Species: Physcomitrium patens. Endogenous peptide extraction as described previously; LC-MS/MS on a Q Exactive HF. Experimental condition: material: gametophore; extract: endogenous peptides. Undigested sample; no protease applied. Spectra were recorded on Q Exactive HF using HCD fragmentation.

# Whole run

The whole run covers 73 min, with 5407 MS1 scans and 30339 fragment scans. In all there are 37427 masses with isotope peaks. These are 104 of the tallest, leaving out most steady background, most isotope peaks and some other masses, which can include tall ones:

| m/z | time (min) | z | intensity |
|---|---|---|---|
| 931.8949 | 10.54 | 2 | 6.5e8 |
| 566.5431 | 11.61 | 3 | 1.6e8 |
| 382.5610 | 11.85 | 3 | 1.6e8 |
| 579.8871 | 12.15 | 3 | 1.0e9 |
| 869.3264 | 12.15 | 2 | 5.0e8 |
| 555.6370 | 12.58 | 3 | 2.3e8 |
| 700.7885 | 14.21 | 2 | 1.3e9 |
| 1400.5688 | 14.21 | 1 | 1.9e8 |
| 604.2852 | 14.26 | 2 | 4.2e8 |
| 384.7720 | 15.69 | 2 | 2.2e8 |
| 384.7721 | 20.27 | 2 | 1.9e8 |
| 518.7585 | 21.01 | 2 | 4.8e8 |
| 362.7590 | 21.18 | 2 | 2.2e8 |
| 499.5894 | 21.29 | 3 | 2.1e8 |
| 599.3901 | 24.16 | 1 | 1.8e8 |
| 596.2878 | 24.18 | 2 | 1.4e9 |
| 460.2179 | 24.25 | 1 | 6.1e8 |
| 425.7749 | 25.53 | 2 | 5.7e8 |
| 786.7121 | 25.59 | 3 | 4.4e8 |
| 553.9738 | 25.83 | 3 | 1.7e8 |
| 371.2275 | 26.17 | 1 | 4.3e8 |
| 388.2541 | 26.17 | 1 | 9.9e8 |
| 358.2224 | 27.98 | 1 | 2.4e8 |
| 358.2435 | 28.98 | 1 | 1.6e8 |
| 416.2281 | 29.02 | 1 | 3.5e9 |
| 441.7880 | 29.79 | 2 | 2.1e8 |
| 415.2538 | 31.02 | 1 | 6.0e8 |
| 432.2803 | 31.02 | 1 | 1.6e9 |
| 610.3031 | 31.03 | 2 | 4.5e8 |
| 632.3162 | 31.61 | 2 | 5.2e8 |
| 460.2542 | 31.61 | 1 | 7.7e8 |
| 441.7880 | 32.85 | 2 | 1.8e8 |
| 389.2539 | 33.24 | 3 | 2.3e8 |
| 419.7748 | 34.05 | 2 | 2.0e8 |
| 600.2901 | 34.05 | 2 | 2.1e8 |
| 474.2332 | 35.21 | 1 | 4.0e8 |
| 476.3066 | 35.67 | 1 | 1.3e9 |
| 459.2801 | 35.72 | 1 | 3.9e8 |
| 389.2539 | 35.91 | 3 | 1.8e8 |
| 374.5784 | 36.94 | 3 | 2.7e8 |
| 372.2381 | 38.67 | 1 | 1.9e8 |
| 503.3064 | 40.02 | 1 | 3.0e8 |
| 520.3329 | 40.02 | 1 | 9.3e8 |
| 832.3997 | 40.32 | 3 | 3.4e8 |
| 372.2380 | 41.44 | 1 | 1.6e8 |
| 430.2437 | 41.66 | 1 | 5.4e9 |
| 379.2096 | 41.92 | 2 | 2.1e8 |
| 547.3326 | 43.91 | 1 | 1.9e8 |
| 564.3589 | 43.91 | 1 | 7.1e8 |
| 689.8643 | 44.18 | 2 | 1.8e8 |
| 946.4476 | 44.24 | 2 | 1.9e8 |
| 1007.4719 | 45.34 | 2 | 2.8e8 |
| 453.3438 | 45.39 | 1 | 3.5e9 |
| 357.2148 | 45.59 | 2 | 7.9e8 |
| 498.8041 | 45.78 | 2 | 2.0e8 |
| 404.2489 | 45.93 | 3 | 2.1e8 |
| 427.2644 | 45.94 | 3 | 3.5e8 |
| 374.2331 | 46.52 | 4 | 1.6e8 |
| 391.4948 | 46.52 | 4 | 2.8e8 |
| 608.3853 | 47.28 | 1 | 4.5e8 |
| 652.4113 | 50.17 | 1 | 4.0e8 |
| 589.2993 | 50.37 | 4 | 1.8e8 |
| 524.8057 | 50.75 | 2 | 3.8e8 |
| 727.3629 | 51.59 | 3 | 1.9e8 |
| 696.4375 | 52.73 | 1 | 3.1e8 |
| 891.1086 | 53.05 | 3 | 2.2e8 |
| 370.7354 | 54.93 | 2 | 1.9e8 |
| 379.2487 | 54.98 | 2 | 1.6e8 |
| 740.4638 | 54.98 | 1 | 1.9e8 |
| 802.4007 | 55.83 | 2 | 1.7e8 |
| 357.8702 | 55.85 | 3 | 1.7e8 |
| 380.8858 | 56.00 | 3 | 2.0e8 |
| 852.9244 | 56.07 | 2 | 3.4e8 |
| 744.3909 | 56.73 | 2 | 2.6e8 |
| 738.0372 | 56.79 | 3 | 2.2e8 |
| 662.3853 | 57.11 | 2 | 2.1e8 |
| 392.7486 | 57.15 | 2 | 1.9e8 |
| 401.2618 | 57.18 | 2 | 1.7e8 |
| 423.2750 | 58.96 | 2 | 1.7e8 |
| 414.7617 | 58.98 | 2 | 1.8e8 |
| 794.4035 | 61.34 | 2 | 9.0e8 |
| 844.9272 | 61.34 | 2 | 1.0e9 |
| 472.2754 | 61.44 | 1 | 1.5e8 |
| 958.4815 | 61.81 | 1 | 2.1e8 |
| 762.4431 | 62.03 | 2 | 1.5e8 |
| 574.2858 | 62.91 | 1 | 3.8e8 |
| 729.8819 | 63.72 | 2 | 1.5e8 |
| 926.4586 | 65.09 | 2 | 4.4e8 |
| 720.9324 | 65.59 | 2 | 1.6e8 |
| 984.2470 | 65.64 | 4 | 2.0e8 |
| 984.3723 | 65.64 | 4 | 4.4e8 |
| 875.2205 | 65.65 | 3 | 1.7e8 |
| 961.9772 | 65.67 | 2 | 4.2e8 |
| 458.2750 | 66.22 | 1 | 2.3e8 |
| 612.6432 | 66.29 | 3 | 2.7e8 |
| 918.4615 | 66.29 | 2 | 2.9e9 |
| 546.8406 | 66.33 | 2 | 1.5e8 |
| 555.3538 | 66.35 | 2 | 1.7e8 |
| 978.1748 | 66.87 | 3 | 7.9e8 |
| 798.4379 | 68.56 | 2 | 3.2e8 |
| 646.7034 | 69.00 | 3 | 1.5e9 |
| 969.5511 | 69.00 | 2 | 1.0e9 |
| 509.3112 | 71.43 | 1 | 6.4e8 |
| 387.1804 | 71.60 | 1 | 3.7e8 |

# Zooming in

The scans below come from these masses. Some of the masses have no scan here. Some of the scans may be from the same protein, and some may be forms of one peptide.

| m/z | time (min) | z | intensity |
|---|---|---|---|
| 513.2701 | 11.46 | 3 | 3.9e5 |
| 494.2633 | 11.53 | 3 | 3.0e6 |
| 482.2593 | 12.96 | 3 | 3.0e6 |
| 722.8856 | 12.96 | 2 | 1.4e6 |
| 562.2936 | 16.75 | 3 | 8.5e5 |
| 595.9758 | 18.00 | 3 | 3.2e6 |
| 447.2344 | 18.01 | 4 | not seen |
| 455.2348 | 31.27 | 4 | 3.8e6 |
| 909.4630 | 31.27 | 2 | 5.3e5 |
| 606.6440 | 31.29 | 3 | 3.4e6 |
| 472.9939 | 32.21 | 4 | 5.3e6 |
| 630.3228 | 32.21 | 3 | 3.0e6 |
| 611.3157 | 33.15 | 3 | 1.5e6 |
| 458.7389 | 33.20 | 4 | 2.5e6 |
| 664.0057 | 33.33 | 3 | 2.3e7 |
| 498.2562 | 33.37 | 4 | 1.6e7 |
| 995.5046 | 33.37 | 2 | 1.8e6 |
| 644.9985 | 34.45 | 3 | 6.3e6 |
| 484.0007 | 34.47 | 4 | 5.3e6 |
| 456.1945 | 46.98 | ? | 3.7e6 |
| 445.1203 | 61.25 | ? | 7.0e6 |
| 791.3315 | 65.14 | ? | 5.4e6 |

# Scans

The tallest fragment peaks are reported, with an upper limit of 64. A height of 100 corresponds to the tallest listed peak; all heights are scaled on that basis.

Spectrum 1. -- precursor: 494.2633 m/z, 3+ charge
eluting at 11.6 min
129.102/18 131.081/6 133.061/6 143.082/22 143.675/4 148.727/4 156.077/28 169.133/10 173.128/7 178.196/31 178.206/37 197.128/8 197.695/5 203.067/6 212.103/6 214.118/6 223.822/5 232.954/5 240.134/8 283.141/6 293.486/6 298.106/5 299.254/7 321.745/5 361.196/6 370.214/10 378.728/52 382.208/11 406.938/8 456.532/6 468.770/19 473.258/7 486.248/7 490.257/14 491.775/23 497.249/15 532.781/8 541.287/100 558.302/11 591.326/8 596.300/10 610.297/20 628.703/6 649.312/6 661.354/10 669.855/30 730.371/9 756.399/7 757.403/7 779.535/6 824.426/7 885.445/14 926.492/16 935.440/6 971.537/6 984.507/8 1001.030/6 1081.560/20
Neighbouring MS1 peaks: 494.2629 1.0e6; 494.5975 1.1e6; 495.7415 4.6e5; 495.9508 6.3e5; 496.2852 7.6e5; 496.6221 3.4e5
Peptide: AAGTVPVEGTGEKKH
ID confidence: 90%
Protein: Dehydrin (LOC112290692, A0A7I4AP25)
Peak identities:
129.102/18(?) 131.081/6(?) 133.061/6(?) 143.082/22(b2) 143.675/4(?) 148.727/4(?) 156.077/28(y1) 169.133/10(?) 173.128/7(?) 178.196/31(?) 178.206/37(?) 197.128/8(?) 197.695/5(?) 203.067/6(?) 212.103/6(?) 214.118/6(?) 223.822/5(?) 232.954/5(?) 240.134/8(?) 283.141/6(b4-H2O) 293.486/6(?) 298.106/5(?) 299.254/7(?) 321.745/5(?) 361.196/6(?) 370.214/10(?) 378.728/52(?) 382.208/11(b5-H2O) 406.938/8(?) 456.532/6(?) 468.770/19(?) 473.258/7(?) 486.248/7(?) 490.257/14(?) 491.775/23(?) 497.249/15(?) 532.781/8(?) 541.287/100(y10++) 558.302/11(?) 591.326/8(?) 596.300/10(?) 610.297/20(?) 628.703/6(?) 649.312/6(?) 661.354/10(?) 669.855/30(y13++) 730.371/9(?) 756.399/7(y7) 757.403/7(?) 779.535/6(?) 824.426/7(?) 885.445/14(y8) 926.492/16(?) 935.440/6(?) 971.537/6(?) 984.507/8(y9) 1001.030/6(?) 1081.560/20(y10)

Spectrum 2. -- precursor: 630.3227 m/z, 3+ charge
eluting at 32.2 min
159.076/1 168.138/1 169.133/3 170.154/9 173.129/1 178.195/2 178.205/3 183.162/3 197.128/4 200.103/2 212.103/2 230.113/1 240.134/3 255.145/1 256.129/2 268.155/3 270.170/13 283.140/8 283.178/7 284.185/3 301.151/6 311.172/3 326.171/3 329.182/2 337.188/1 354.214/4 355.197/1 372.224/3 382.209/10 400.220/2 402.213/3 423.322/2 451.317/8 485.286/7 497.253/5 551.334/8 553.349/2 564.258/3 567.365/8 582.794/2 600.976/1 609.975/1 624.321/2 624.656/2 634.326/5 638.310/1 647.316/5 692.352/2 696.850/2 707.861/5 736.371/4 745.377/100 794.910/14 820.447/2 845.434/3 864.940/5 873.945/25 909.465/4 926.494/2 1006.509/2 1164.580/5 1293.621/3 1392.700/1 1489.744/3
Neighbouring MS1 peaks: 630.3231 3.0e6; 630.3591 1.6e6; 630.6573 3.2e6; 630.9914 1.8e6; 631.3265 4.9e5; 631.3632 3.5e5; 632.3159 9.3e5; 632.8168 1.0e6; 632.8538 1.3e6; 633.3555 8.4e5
Relative to scan 1, the neutral mass is about 408.18 Da heavier. Shifted by that mass: scan 1's y1 to 564.258 (y5 here), y7 to 1164.580 (y11 here), y8 to 1293.621 (y12 here), y9 to 1392.700 (y13 here), y10 to 1489.744 (y14 here).
Peptide: AAGTVPVEGTGEKKHGFFG
ID confidence: 99%
Protein: Dehydrin (LOC112290692, A0A7I4AP25)
Peak identities:
159.076/1(internal GT) 168.138/1(?) 169.133/3(internal VP-CO) 170.154/9(?) 173.129/1(?) 178.195/2(?) 178.205/3(?) 183.162/3(?) 197.128/4(internal VP) 200.103/2(b3) 212.103/2(internal AGT-H2O) 230.113/1(internal AGT) 240.134/3(?) 255.145/1(?) 256.129/2(?) 268.155/3(?) 270.170/13(?) 283.140/8(b4-H2O) 283.178/7(?) 284.185/3(?) 301.151/6(b4) 311.172/3(?) 326.171/3(internal PVE) 329.182/2(internal AGTV) 337.188/1(?) 354.214/4(?) 355.197/1(internal GTVP) 372.224/3(a5) 382.209/10(b5-H2O) 400.220/2(b5) 402.213/3(y7-NH3++) 423.322/2(?) 451.317/8(?) 485.286/7(?) 497.253/5(?) 551.334/8(?) 553.349/2(?) 564.258/3(y5) 567.365/8(?) 582.794/2(y11++) 600.976/1(?) 609.975/1(?) 624.321/2(precursor-H2O+++) 624.656/2(precursor-H2O+++ isotope) 634.326/5(?) 638.310/1(y12-H2O++) 647.316/5(y12++) 692.352/2(y6) 696.850/2(y13++) 707.861/5(?) 736.371/4(y14-H2O++) 745.377/100(y14++) 794.910/14(y15++) 820.447/2(y7) 845.434/3(y16++) 864.940/5(y17-H2O++) 873.945/25(y17++) 909.465/4(y18++) 926.494/2(?) 1006.509/2(y9) 1164.580/5(y11) 1293.621/3(y12) 1392.700/1(y13) 1489.744/3(y14)

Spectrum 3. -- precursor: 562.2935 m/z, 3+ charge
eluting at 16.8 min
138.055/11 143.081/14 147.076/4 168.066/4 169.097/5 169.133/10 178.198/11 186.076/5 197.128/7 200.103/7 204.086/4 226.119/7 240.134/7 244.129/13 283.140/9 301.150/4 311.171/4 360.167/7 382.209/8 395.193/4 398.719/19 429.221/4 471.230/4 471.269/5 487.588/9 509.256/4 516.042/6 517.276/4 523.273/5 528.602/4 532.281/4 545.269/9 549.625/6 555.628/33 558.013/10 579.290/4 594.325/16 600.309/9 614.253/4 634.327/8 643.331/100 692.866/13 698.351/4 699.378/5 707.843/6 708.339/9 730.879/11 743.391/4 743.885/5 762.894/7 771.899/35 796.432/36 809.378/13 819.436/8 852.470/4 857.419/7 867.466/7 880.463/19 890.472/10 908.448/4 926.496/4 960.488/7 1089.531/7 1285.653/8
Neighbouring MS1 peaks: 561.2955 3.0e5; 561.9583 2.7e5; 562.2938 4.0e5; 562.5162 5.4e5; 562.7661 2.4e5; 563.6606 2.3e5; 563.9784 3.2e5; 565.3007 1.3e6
Against scan 2, this peptide measures about 204.09 Da lighter. Shared peaks include scan 2's b3 and b4. Moved by the same mass, divided by the ion's charge: that scan's y5 to 360.167 (y3 here), y11 to 960.488 (y9 here), y12 to 1089.531 (y10 here), y12++ to 545.269 (y10++ here), y14 to 1285.653 (y12 here).
Peptide: AAGTVPVEGTGEKKHGF
ID confidence: 90%
Protein: Dehydrin (LOC112290692, A0A7I4AP25)
Peak identities:
138.055/11(?) 143.081/14(b2) 147.076/4(?) 168.066/4(?) 169.097/5(?) 169.133/10(?) 178.198/11(?) 186.076/5(?) 197.128/7(?) 200.103/7(b3) 204.086/4(?) 226.119/7(?) 240.134/7(?) 244.129/13(?) 283.140/9(b4-H2O) 301.150/4(b4) 311.171/4(?) 360.167/7(y3) 382.209/8(b5-H2O) 395.193/4(?) 398.719/19(?) 429.221/4(?) 471.230/4(y4-NH3) 471.269/5(?) 487.588/9(?) 509.256/4(?) 516.042/6(?) 517.276/4(?) 523.273/5(?) 528.602/4(?) 532.281/4(?) 545.269/9(y10++) 549.625/6(?) 555.628/33(?) 558.013/10(?) 579.290/4(?) 594.325/16(?) 600.309/9(?) 614.253/4(?) 634.327/8(y12-H2O++) 643.331/100(y12++) 692.866/13(y13++) 698.351/4(?) 699.378/5(?) 707.843/6(?) 708.339/9(?) 730.879/11(?) 743.391/4(y14++) 743.885/5(?) 762.894/7(y15-H2O++) 771.899/35(y15++) 796.432/36(?) 809.378/13(?) 819.436/8(?) 852.470/4(?) 857.419/7(?) 867.466/7(?) 880.463/19(?) 890.472/10(?) 908.448/4(?) 926.496/4(?) 960.488/7(y9) 1089.531/7(y10) 1285.653/8(y12)

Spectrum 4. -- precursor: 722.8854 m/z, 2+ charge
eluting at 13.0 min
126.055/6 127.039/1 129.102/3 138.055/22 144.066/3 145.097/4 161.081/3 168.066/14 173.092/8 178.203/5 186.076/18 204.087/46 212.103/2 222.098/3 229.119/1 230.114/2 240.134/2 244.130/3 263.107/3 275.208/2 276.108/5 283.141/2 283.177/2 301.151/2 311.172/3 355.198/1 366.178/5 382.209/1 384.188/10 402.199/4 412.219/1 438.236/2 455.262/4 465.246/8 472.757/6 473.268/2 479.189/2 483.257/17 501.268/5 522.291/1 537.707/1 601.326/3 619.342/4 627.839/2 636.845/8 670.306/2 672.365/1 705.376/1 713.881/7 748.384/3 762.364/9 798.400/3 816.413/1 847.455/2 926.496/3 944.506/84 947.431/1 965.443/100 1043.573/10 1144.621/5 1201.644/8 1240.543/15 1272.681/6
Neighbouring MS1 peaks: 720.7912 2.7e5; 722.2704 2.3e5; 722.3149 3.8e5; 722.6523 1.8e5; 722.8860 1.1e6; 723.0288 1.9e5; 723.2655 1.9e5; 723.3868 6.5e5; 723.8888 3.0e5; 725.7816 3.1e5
Peptide: TAAGTVPVEGTGEKK
ID confidence: 99%
Protein: Dehydrin (LOC112290692, A0A7I4AP25)
Peak identities:
126.055/6(?) 127.039/1(?) 129.102/3(y1-H2O) 138.055/22(?) 144.066/3(?) 145.097/4(a2) 161.081/3(?) 168.066/14(?) 173.092/8(b2) 178.203/5(?) 186.076/18(?) 204.087/46(?) 212.103/2(internal AGT-H2O) 222.098/3(?) 229.119/1(internal VE) 230.114/2(internal AGT) 240.134/2(?) 244.130/3(b3) 263.107/3(?) 275.208/2(y2) 276.108/5(?) 283.141/2(b4-H2O) 283.177/2(?) 301.151/2(b4) 311.172/3(?) 355.198/1(internal GTVP) 366.178/5(?) 382.209/1(?) 384.188/10(b5-H2O) 402.199/4(b5) 412.219/1(?) 438.236/2(?) 455.262/4(?) 465.246/8(?) 472.757/6(y9++) 473.268/2(?) 479.189/2(?) 483.257/17(b6-H2O) 501.268/5(b6) 522.291/1(y10++) 537.707/1(?) 601.326/3(y12++) 619.342/4(y6) 627.839/2(y13-H2O++) 636.845/8(y13++) 670.306/2(?) 672.365/1(y14++) 705.376/1(?) 713.881/7(precursor-H2O++) 748.384/3(y7) 762.364/9(?) 798.400/3(?) 816.413/1(?) 847.455/2(y8) 926.496/3(y9-H2O) 944.506/84(y9) 947.431/1(?) 965.443/100(?) 1043.573/10(y10) 1144.621/5(y11) 1201.644/8(y12) 1240.543/15(?) 1272.681/6(y13)

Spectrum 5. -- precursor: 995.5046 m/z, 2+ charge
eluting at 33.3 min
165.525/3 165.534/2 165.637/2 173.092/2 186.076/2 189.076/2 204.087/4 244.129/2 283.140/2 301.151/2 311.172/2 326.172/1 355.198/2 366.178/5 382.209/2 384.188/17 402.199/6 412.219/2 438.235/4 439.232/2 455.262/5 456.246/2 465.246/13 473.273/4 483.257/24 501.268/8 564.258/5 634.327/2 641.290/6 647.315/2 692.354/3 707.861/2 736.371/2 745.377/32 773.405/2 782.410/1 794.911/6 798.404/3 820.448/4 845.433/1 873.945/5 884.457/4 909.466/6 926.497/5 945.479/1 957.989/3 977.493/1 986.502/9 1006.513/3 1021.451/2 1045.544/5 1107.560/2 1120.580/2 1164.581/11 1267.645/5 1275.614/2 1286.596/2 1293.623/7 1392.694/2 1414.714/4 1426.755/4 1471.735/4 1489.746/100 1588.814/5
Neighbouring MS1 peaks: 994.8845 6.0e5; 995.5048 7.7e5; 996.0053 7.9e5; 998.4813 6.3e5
Compared with scan 2, the neutral mass is about 101.05 Da heavier. The peaks in common include scan 2's y12++, y13, y14, y14++, y15++, y16++, y17++ and y18++. Shifted by that mass: scan 2's b3 to 301.151 (b4 here), b4 to 402.199 (b5 here), b5 to 501.268 (b6 here).
Peptide: TAAGTVPVEGTGEKKHGFFG
ID confidence: 99%
Protein: Dehydrin (LOC112290692, A0A7I4AP25)
Peak identities:
165.525/3(?) 165.534/2(?) 165.637/2(?) 173.092/2(b2) 186.076/2(?) 189.076/2(?) 204.087/4(?) 244.129/2(b3) 283.140/2(b4-H2O) 301.151/2(b4) 311.172/2(?) 326.172/1(internal PVE) 355.198/2(internal GTVP) 366.178/5(?) 382.209/2(?) 384.188/17(b5-H2O) 402.199/6(b5) 412.219/2(?) 438.235/4(?) 439.232/2(?) 455.262/5(?) 456.246/2(?) 465.246/13(?) 473.273/4(a6) 483.257/24(b6-H2O) 501.268/8(b6) 564.258/5(y5) 634.327/2(?) 641.290/6(?) 647.315/2(y12++) 692.354/3(y6) 707.861/2(?) 736.371/2(y14-H2O++) 745.377/32(y14++) 773.405/2(b16-H2O++) 782.410/1(b16++) 794.911/6(y15++) 798.404/3(?) 820.448/4(y7) 845.433/1(y16++) 873.945/5(y17++) 884.457/4(b18++) 909.466/6(y18++) 926.497/5(?) 945.479/1(?) 957.989/3(b19++) 977.493/1(?) 986.502/9(precursor-H2O++) 1006.513/3(y9) 1021.451/2(?) 1045.544/5(?) 1107.560/2(y10) 1120.580/2(?) 1164.581/11(y11) 1267.645/5(?) 1275.614/2(y12-H2O) 1286.596/2(?) 1293.623/7(y12) 1392.694/2(y13) 1414.714/4(?) 1426.755/4(b15) 1471.735/4(y14-H2O) 1489.746/100(y14) 1588.814/5(y15)

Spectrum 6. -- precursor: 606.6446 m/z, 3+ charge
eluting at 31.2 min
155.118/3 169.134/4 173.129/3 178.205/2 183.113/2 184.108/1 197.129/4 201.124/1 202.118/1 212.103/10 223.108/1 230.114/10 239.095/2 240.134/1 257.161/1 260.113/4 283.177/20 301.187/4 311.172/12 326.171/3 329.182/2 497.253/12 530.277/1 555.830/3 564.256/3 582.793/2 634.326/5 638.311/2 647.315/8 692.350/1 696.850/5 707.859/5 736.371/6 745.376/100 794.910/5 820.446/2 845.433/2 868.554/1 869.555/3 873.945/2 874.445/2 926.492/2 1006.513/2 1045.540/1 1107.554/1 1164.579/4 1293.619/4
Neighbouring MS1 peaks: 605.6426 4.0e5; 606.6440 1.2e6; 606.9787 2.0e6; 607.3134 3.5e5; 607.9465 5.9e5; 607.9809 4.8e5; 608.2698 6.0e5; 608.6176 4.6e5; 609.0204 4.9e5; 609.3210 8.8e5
Compared with scan 2, this peptide measures about 71.03 Da lighter. Recurring here: that scan's y11++, y12, y12++, y13++, y14++, y15++, y16++ and y17++. Shifted by that mass: that scan's b4 to 230.114 (b3 here), b5 to 329.182 (b4 here).
Peptide: AGTVPVEGTGEKKHGFFG
ID confidence: 99%
Protein: Dehydrin (LOC112290692, A0A7I4AP25)
Peak identities:
155.118/3(?) 169.134/4(internal VP-CO) 173.129/3(internal TV-CO) 178.205/2(?) 183.113/2(internal TV-H2O) 184.108/1(?) 197.129/4(internal VP) 201.124/1(internal TV) 202.118/1(a3) 212.103/10(b3-H2O) 223.108/1(y2) 230.114/10(b3) 239.095/2(?) 240.134/1(?) 257.161/1(?) 260.113/4(?) 283.177/20(?) 301.187/4(a4) 311.172/12(b4-H2O) 326.171/3(internal PVE) 329.182/2(b4) 497.253/12(?) 530.277/1(y15+++) 555.830/3(?) 564.256/3(y5) 582.793/2(y11++) 634.326/5(?) 638.311/2(y12-H2O++) 647.315/8(y12++) 692.350/1(y6) 696.850/5(y13++) 707.859/5(?) 736.371/6(y14-H2O++) 745.376/100(y14++) 794.910/5(y15++) 820.446/2(y7) 845.433/2(y16++) 868.554/1(?) 869.555/3(?) 873.945/2(y17++) 874.445/2(y17++ isotope) 926.492/2(?) 1006.513/2(y9) 1045.540/1(?) 1107.554/1(y10) 1164.579/4(y11) 1293.619/4(y12)

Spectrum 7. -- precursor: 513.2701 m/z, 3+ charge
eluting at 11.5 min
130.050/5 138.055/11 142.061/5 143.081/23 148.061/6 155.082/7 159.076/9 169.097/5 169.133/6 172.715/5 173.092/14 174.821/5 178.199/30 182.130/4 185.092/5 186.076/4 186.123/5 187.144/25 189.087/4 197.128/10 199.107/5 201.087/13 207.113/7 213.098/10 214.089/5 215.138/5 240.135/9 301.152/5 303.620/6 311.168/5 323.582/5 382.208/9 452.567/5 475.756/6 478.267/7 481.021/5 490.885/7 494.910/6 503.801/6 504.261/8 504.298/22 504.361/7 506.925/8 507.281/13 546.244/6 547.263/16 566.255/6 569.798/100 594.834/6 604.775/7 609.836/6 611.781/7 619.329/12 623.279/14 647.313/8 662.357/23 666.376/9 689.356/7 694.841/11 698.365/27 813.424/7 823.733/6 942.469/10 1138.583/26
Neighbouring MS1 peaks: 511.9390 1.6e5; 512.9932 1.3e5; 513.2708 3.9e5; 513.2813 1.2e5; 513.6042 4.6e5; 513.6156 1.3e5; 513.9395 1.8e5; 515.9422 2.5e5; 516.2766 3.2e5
Compared with scan 1, the neutral mass is about 57.02 Da heavier. Recurring here: that scan's b2. Moved by the same mass, divided by the ion's charge: scan 1's y1 to 213.098 (y2 here), y7 to 813.424 (y8 here), y8 to 942.469 (y9 here), y10 to 1138.583 (y11 here), y10++ to 569.798 (y11++ here).
Peptide: AAGTVPVEGTGEKKHG
ID confidence: 90%
Protein: Dehydrin (LOC112290692, A0A7I4AP25)
Peak identities:
130.050/5(?) 138.055/11(?) 142.061/5(?) 143.081/23(b2) 148.061/6(?) 155.082/7(?) 159.076/9(?) 169.097/5(?) 169.133/6(?) 172.715/5(?) 173.092/14(?) 174.821/5(?) 178.199/30(?) 182.130/4(?) 185.092/5(?) 186.076/4(?) 186.123/5(?) 187.144/25(?) 189.087/4(?) 197.128/10(?) 199.107/5(?) 201.087/13(?) 207.113/7(?) 213.098/10(y2) 214.089/5(?) 215.138/5(?) 240.135/9(?) 301.152/5(b4) 303.620/6(?) 311.168/5(?) 323.582/5(?) 382.208/9(b5-H2O) 452.567/5(?) 475.756/6(?) 478.267/7(?) 481.021/5(?) 490.885/7(?) 494.910/6(?) 503.801/6(?) 504.261/8(?) 504.298/22(?) 504.361/7(?) 506.925/8(?) 507.281/13(?) 546.244/6(?) 547.263/16(?) 566.255/6(?) 569.798/100(y11++) 594.834/6(?) 604.775/7(?) 609.836/6(?) 611.781/7(?) 619.329/12(y12++) 623.279/14(?) 647.313/8(?) 662.357/23(?) 666.376/9(?) 689.356/7(y14-H2O++) 694.841/11(?) 698.365/27(y14++) 813.424/7(y8) 823.733/6(?) 942.469/10(y9) 1138.583/26(y11)

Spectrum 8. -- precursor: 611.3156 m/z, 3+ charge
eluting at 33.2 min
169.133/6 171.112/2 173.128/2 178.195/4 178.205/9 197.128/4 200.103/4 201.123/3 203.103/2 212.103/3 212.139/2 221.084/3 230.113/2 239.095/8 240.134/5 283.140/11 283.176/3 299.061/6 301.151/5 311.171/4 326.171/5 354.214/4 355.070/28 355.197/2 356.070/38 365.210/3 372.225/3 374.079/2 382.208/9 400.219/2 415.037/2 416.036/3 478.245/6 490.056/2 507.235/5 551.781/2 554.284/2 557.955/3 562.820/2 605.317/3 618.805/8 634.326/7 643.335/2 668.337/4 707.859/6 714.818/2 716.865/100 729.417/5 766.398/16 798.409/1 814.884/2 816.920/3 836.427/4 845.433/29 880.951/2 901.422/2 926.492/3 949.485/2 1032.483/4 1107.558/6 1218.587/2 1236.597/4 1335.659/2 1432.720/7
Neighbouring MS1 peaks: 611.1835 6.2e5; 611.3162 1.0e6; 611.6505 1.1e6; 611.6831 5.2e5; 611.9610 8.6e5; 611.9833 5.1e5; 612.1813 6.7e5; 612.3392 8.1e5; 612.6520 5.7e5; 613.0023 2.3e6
Against scan 2, this peptide measures about 57.02 Da lighter. The peaks in common include scan 2's b3, b4 and b5. Moved by the same mass, divided by the ion's charge: that scan's y5 to 507.235 (y4 here), y9 to 949.485 (y8 here), y11 to 1107.558 (y10 here), y11++ to 554.284 (y10++ here), y12 to 1236.597 (y11 here).
Peptide: AAGTVPVEGTGEKKHGFF
ID confidence: 99%
Protein: Dehydrin (LOC112290692, A0A7I4AP25)
Peak identities:
169.133/6(internal VP-CO) 171.112/2(?) 173.128/2(internal TV-CO) 178.195/4(?) 178.205/9(?) 197.128/4(internal VP) 200.103/4(b3) 201.123/3(internal TV) 203.103/2(?) 212.103/3(internal AGT-H2O) 212.139/2(?) 221.084/3(?) 230.113/2(internal AGT) 239.095/8(?) 240.134/5(?) 283.140/11(b4-H2O) 283.176/3(?) 299.061/6(?) 301.151/5(b4) 311.171/4(?) 326.171/5(internal PVE) 354.214/4(?) 355.070/28(?) 355.197/2(internal GTVP) 356.070/38(?) 365.210/3(?) 372.225/3(a5) 374.079/2(?) 382.208/9(b5-H2O) 400.219/2(b5) 415.037/2(?) 416.036/3(?) 478.245/6(?) 490.056/2(?) 507.235/5(y4) 551.781/2(?) 554.284/2(y10++) 557.955/3(?) 562.820/2(?) 605.317/3(precursor-H2O+++) 618.805/8(y11++) 634.326/7(?) 643.335/2(?) 668.337/4(y12++) 707.859/6(y13-H2O++) 714.818/2(?) 716.865/100(y13++) 729.417/5(?) 766.398/16(y14++) 798.409/1(?) 814.884/2(?) 816.920/3(y15++) 836.427/4(y16-H2O++) 845.433/29(y16++) 880.951/2(y17++) 901.422/2(?) 926.492/3(?) 949.485/2(y8) 1032.483/4(?) 1107.558/6(y10) 1218.587/2(y11-H2O) 1236.597/4(y11) 1335.659/2(y12) 1432.720/7(y13)

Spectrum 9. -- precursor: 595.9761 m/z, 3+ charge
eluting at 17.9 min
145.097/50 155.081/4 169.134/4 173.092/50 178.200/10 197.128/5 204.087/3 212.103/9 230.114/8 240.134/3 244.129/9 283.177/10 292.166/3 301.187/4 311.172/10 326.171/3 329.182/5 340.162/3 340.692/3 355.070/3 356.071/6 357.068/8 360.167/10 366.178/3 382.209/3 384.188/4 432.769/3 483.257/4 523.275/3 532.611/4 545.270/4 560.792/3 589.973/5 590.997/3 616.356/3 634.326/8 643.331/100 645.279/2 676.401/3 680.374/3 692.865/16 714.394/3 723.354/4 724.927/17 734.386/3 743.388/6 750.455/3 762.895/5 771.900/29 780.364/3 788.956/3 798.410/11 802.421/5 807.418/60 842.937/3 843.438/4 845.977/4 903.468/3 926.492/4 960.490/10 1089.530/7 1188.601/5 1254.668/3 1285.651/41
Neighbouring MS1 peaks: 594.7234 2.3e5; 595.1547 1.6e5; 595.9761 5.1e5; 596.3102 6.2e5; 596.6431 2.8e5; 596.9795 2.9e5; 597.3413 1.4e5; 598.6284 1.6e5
Against scan 3, the neutral mass is about 101.05 Da heavier. The peaks in common include that scan's y9, y10, y10++, y12, y12++, y13++, y14++ and y15++. Shifted by that mass: that scan's b2 to 244.129 (b3 here).
Peptide: TAAGTVPVEGTGEKKHGF
ID confidence: 99%
Protein: Dehydrin (LOC112290692, A0A7I4AP25)
Peak identities:
145.097/50(a2) 155.081/4(b2-H2O) 169.134/4(internal VP-CO) 173.092/50(b2) 178.200/10(?) 197.128/5(internal VP) 204.087/3(?) 212.103/9(internal AGT-H2O) 230.114/8(internal AGT) 240.134/3(?) 244.129/9(b3) 283.177/10(?) 292.166/3(?) 301.187/4(?) 311.172/10(?) 326.171/3(internal PVE) 329.182/5(internal AGTV) 340.162/3(?) 340.692/3(?) 355.070/3(?) 356.071/6(?) 357.068/8(?) 360.167/10(y3) 366.178/3(?) 382.209/3(?) 384.188/4(b5-H2O) 432.769/3(?) 483.257/4(b6-H2O) 523.275/3(?) 532.611/4(?) 545.270/4(y10++) 560.792/3(?) 589.973/5(precursor-H2O+++) 590.997/3(?) 616.356/3(y5) 634.326/8(y12-H2O++) 643.331/100(y12++) 645.279/2(?) 676.401/3(?) 680.374/3(?) 692.865/16(y13++) 714.394/3(?) 723.354/4(?) 724.927/17(?) 734.386/3(y14-H2O++) 743.388/6(y14++) 750.455/3(?) 762.895/5(y15-H2O++) 771.900/29(y15++) 780.364/3(?) 788.956/3(?) 798.410/11(y16-H2O++) 802.421/5(y7) 807.418/60(y16++) 842.937/3(y17++) 843.438/4(y17++ isotope) 845.977/4(?) 903.468/3(y8) 926.492/4(?) 960.490/10(y9) 1089.530/7(y10) 1188.601/5(y11) 1254.668/3(?) 1285.651/41(y12)

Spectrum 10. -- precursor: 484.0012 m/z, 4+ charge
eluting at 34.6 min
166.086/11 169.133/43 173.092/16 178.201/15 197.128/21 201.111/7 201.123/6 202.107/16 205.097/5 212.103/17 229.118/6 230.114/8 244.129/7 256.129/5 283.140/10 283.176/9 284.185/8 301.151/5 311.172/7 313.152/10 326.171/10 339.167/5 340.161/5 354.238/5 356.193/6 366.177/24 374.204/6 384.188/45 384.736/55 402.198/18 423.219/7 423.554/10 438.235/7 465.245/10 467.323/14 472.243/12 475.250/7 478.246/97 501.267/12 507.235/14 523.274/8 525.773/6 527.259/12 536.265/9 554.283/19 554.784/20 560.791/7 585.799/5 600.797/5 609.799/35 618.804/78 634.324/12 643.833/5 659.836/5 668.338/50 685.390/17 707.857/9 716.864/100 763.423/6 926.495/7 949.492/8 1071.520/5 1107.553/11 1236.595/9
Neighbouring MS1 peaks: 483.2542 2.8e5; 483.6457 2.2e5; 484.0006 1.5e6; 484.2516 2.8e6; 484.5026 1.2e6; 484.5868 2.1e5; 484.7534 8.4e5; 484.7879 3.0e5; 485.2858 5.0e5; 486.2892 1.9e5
Against scan 5, the neutral mass is about 57.02 Da lighter. Shared peaks include that scan's b2, b3, b4, b5 and b6. Moved by the same mass: that scan's y5 to 507.235 (y4 here), y7 to 763.423 (y6 here), y9 to 949.492 (y8 here), y11 to 1107.553 (y10 here), y12 to 1236.595 (y11 here).
Peptide: TAAGTVPVEGTGEKKHGFF
ID confidence: 99%
Protein: Dehydrin (LOC112290692, A0A7I4AP25)
Peak identities:
166.086/11(y1) 169.133/43(internal VP-CO) 173.092/16(b2) 178.201/15(?) 197.128/21(internal VP) 201.111/7(?) 201.123/6(internal TV) 202.107/16(?) 205.097/5(internal GF) 212.103/17(internal AGT-H2O) 229.118/6(internal VE) 230.114/8(internal AGT) 244.129/7(b3) 256.129/5(?) 283.140/10(b4-H2O) 283.176/9(?) 284.185/8(?) 301.151/5(b4) 311.172/7(?) 313.152/10(y2) 326.171/10(internal PVE) 339.167/5(?) 340.161/5(?) 354.238/5(?) 356.193/6(?) 366.177/24(?) 374.204/6(a5) 384.188/45(b5-H2O) 384.736/55(?) 402.198/18(b5) 423.219/7(y16++++) 423.554/10(?) 438.235/7(?) 465.245/10(?) 467.323/14(?) 472.243/12(?) 475.250/7(y8++) 478.246/97(y13+++) 501.267/12(b6) 507.235/14(y4) 523.274/8(?) 525.773/6(y9++) 527.259/12(?) 536.265/9(?) 554.283/19(y10++) 554.784/20(y10++ isotope) 560.791/7(?) 585.799/5(?) 600.797/5(?) 609.799/35(y11-H2O++) 618.804/78(y11++) 634.324/12(?) 643.833/5(?) 659.836/5(?) 668.338/50(y12++) 685.390/17(?) 707.857/9(y13-H2O++) 716.864/100(y13++) 763.423/6(y6) 926.495/7(?) 949.492/8(y8) 1071.520/5(?) 1107.553/11(y10) 1236.595/9(y11)

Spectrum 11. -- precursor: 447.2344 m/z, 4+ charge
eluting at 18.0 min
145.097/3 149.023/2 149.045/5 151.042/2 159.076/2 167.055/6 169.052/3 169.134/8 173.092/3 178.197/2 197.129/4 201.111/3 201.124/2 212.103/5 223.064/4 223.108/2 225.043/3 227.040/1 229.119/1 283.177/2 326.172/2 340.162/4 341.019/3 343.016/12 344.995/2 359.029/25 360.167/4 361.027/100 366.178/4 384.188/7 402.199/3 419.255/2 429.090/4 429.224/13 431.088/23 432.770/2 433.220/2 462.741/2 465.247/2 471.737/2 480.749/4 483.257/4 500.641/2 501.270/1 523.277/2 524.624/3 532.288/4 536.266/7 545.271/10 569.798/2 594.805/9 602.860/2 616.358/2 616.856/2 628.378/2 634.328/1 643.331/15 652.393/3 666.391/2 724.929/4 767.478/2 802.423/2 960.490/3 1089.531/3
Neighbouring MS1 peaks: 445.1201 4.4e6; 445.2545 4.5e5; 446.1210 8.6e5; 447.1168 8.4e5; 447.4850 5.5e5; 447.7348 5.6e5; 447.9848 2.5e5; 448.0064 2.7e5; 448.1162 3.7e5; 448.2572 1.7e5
The same neutral mass as scan 9, in a different charge state and at about the same time. The peaks in common include scan 9's b2, y3, y5, y7, y9, y10, y10++ and y12++.
Peptide: TAAGTVPVEGTGEKKHGF
ID confidence: 99%
Protein: Dehydrin (LOC112290692, A0A7I4AP25)
Peak identities:
145.097/3(a2) 149.023/2(?) 149.045/5(?) 151.042/2(?) 159.076/2(?) 167.055/6(?) 169.052/3(?) 169.134/8(?) 173.092/3(b2) 178.197/2(?) 197.129/4(?) 201.111/3(?) 201.124/2(?) 212.103/5(?) 223.064/4(?) 223.108/2(y2) 225.043/3(?) 227.040/1(?) 229.119/1(?) 283.177/2(?) 326.172/2(internal PVE) 340.162/4(?) 341.019/3(?) 343.016/12(?) 344.995/2(?) 359.029/25(?) 360.167/4(y3) 361.027/100(?) 366.178/4(?) 384.188/7(b5-H2O) 402.199/3(b5) 419.255/2(?) 429.090/4(?) 429.224/13(y12+++) 431.088/23(?) 432.770/2(?) 433.220/2(?) 462.741/2(?) 465.247/2(?) 471.737/2(?) 480.749/4(y9++) 483.257/4(b6-H2O) 500.641/2(?) 501.270/1(b6) 523.277/2(?) 524.624/3(?) 532.288/4(?) 536.266/7(y10-H2O++) 545.271/10(y10++) 569.798/2(?) 594.805/9(y11++) 602.860/2(?) 616.358/2(y5) 616.856/2(?) 628.378/2(?) 634.328/1(y12-H2O++) 643.331/15(y12++) 652.393/3(?) 666.391/2(?) 724.929/4(?) 767.478/2(?) 802.423/2(y7) 960.490/3(y9) 1089.531/3(y10)

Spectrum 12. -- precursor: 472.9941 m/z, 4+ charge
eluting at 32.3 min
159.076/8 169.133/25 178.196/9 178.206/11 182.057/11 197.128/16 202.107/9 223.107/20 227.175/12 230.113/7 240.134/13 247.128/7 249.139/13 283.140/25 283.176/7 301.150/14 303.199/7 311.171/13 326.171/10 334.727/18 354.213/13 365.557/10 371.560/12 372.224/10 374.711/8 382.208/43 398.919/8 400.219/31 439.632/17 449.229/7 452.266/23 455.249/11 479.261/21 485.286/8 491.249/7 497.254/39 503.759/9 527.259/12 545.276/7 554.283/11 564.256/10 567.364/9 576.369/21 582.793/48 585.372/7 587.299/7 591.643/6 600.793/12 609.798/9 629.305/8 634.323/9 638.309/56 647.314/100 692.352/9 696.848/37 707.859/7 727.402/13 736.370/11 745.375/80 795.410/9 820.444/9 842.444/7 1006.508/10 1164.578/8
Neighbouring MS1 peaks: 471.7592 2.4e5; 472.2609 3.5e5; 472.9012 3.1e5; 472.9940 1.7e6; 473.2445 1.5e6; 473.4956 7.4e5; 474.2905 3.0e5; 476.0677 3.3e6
Same neutral mass as scan 2, in a different charge state and at about the same time. Shared peaks include scan 2's y6, y7, y9, y11, y11++, y12++, y13++ and y14++.
Peptide: AAGTVPVEGTGEKKHGFFG
ID confidence: 99%
Protein: Dehydrin (LOC112290692, A0A7I4AP25)
Peak identities:
159.076/8(internal GT) 169.133/25(internal VP-CO) 178.196/9(?) 178.206/11(?) 182.057/11(?) 197.128/16(internal VP) 202.107/9(?) 223.107/20(y2) 227.175/12(?) 230.113/7(internal AGT) 240.134/13(?) 247.128/7(?) 249.139/13(?) 283.140/25(b4-H2O) 283.176/7(?) 301.150/14(b4) 303.199/7(?) 311.171/13(?) 326.171/10(internal PVE) 334.727/18(?) 354.213/13(?) 365.557/10(?) 371.560/12(?) 372.224/10(a5) 374.711/8(?) 382.208/43(b5-H2O) 398.919/8(?) 400.219/31(b5) 439.632/17(?) 449.229/7(?) 452.266/23(?) 455.249/11(?) 479.261/21(b6-H2O) 485.286/8(?) 491.249/7(?) 497.254/39(y14+++) 503.759/9(y9++) 527.259/12(?) 545.276/7(y10-H2O++) 554.283/11(y10++) 564.256/10(y5) 567.364/9(?) 576.369/21(?) 582.793/48(y11++) 585.372/7(?) 587.299/7(?) 591.643/6(?) 600.793/12(?) 609.798/9(?) 629.305/8(?) 634.323/9(?) 638.309/56(y12-H2O++) 647.314/100(y12++) 692.352/9(y6) 696.848/37(y13++) 707.859/7(?) 727.402/13(?) 736.370/11(y14-H2O++) 745.375/80(y14++) 795.410/9(?) 820.444/9(y7) 842.444/7(?) 1006.508/10(y9) 1164.578/8(y11)

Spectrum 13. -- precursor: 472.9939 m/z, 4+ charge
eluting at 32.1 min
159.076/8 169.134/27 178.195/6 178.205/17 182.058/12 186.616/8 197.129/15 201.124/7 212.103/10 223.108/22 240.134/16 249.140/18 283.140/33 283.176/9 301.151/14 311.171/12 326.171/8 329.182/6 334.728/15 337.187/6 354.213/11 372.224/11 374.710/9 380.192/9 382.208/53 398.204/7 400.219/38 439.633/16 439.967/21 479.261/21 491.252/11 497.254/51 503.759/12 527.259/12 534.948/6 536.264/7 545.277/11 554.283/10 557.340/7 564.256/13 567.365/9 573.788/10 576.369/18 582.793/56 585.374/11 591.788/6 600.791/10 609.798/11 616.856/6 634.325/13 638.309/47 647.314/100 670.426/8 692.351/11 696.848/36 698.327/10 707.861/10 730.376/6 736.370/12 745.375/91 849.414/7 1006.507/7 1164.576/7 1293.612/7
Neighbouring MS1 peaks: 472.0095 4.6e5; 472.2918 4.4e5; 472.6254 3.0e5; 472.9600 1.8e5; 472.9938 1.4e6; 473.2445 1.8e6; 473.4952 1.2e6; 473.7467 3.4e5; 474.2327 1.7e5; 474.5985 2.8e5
The same neutral mass as scan 2, in a different charge state and at about the same time. The peaks in common include that scan's y6, y9, y11, y11++, y12, y12++, y13++ and y14++.
Peptide: AAGTVPVEGTGEKKHGFFG
ID confidence: 99%
Protein: Dehydrin (LOC112290692, A0A7I4AP25)
Peak identities:
159.076/8(internal GT) 169.134/27(internal VP-CO) 178.195/6(?) 178.205/17(?) 182.058/12(?) 186.616/8(?) 197.129/15(internal VP) 201.124/7(internal TV) 212.103/10(?) 223.108/22(y2) 240.134/16(?) 249.140/18(?) 283.140/33(b4-H2O) 283.176/9(?) 301.151/14(b4) 311.171/12(?) 326.171/8(internal PVE) 329.182/6(internal AGTV) 334.728/15(?) 337.187/6(?) 354.213/11(?) 372.224/11(a5) 374.710/9(?) 380.192/9(?) 382.208/53(b5-H2O) 398.204/7(?) 400.219/38(b5) 439.633/16(?) 439.967/21(?) 479.261/21(b6-H2O) 491.252/11(?) 497.254/51(y14+++) 503.759/12(y9++) 527.259/12(?) 534.948/6(?) 536.264/7(?) 545.277/11(y10-H2O++) 554.283/10(y10++) 557.340/7(?) 564.256/13(y5) 567.365/9(?) 573.788/10(y11-H2O++) 576.369/18(?) 582.793/56(y11++) 585.374/11(?) 591.788/6(?) 600.791/10(?) 609.798/11(?) 616.856/6(?) 634.325/13(?) 638.309/47(y12-H2O++) 647.314/100(y12++) 670.426/8(?) 692.351/11(y6) 696.848/36(y13++) 698.327/10(?) 707.861/10(?) 730.376/6(?) 736.370/12(y14-H2O++) 745.375/91(y14++) 849.414/7(?) 1006.507/7(y9) 1164.576/7(y11) 1293.612/7(y12)

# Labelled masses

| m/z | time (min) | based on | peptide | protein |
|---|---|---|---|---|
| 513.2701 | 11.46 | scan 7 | AAGTVPVEGTGEKKHG | Dehydrin (A0A7I4AP25) |
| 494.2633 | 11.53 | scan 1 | AAGTVPVEGTGEKKH | Dehydrin (A0A7I4AP25) |
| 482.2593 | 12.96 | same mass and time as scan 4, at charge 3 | TAAGTVPVEGTGEKK | Dehydrin (A0A7I4AP25) |
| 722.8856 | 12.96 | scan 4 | TAAGTVPVEGTGEKK | Dehydrin (A0A7I4AP25) |
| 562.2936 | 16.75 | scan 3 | AAGTVPVEGTGEKKHGF | Dehydrin (A0A7I4AP25) |
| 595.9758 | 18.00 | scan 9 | TAAGTVPVEGTGEKKHGF | Dehydrin (A0A7I4AP25) |
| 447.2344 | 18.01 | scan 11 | TAAGTVPVEGTGEKKHGF | Dehydrin (A0A7I4AP25) |
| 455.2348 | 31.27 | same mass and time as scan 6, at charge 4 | AGTVPVEGTGEKKHGFFG | Dehydrin (A0A7I4AP25) |
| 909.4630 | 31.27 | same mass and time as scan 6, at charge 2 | AGTVPVEGTGEKKHGFFG | Dehydrin (A0A7I4AP25) |
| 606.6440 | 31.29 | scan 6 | AGTVPVEGTGEKKHGFFG | Dehydrin (A0A7I4AP25) |
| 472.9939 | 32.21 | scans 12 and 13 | AAGTVPVEGTGEKKHGFFG | Dehydrin (A0A7I4AP25) |
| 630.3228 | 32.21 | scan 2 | AAGTVPVEGTGEKKHGFFG | Dehydrin (A0A7I4AP25) |
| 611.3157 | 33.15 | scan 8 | AAGTVPVEGTGEKKHGFF | Dehydrin (A0A7I4AP25) |
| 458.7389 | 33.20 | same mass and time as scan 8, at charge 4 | AAGTVPVEGTGEKKHGFF | Dehydrin (A0A7I4AP25) |
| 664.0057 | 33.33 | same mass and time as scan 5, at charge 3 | TAAGTVPVEGTGEKKHGFFG | Dehydrin (A0A7I4AP25) |
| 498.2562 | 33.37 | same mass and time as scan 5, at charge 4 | TAAGTVPVEGTGEKKHGFFG | Dehydrin (A0A7I4AP25) |
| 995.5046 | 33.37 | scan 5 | TAAGTVPVEGTGEKKHGFFG | Dehydrin (A0A7I4AP25) |
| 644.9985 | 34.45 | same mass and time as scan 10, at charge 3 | TAAGTVPVEGTGEKKHGFF | Dehydrin (A0A7I4AP25) |
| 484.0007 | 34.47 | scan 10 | TAAGTVPVEGTGEKKHGFF | Dehydrin (A0A7I4AP25) |
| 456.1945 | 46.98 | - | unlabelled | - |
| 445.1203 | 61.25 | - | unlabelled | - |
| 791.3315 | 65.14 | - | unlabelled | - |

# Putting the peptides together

- Scans 1, 2, 3, 4, 5, 6, 7, 8, 9, 10, 11, 12 and 13: 10 peptides of Dehydrin (LOC112290692, A0A7I4AP25). These scans cover residues 130-149 of its 149 residues.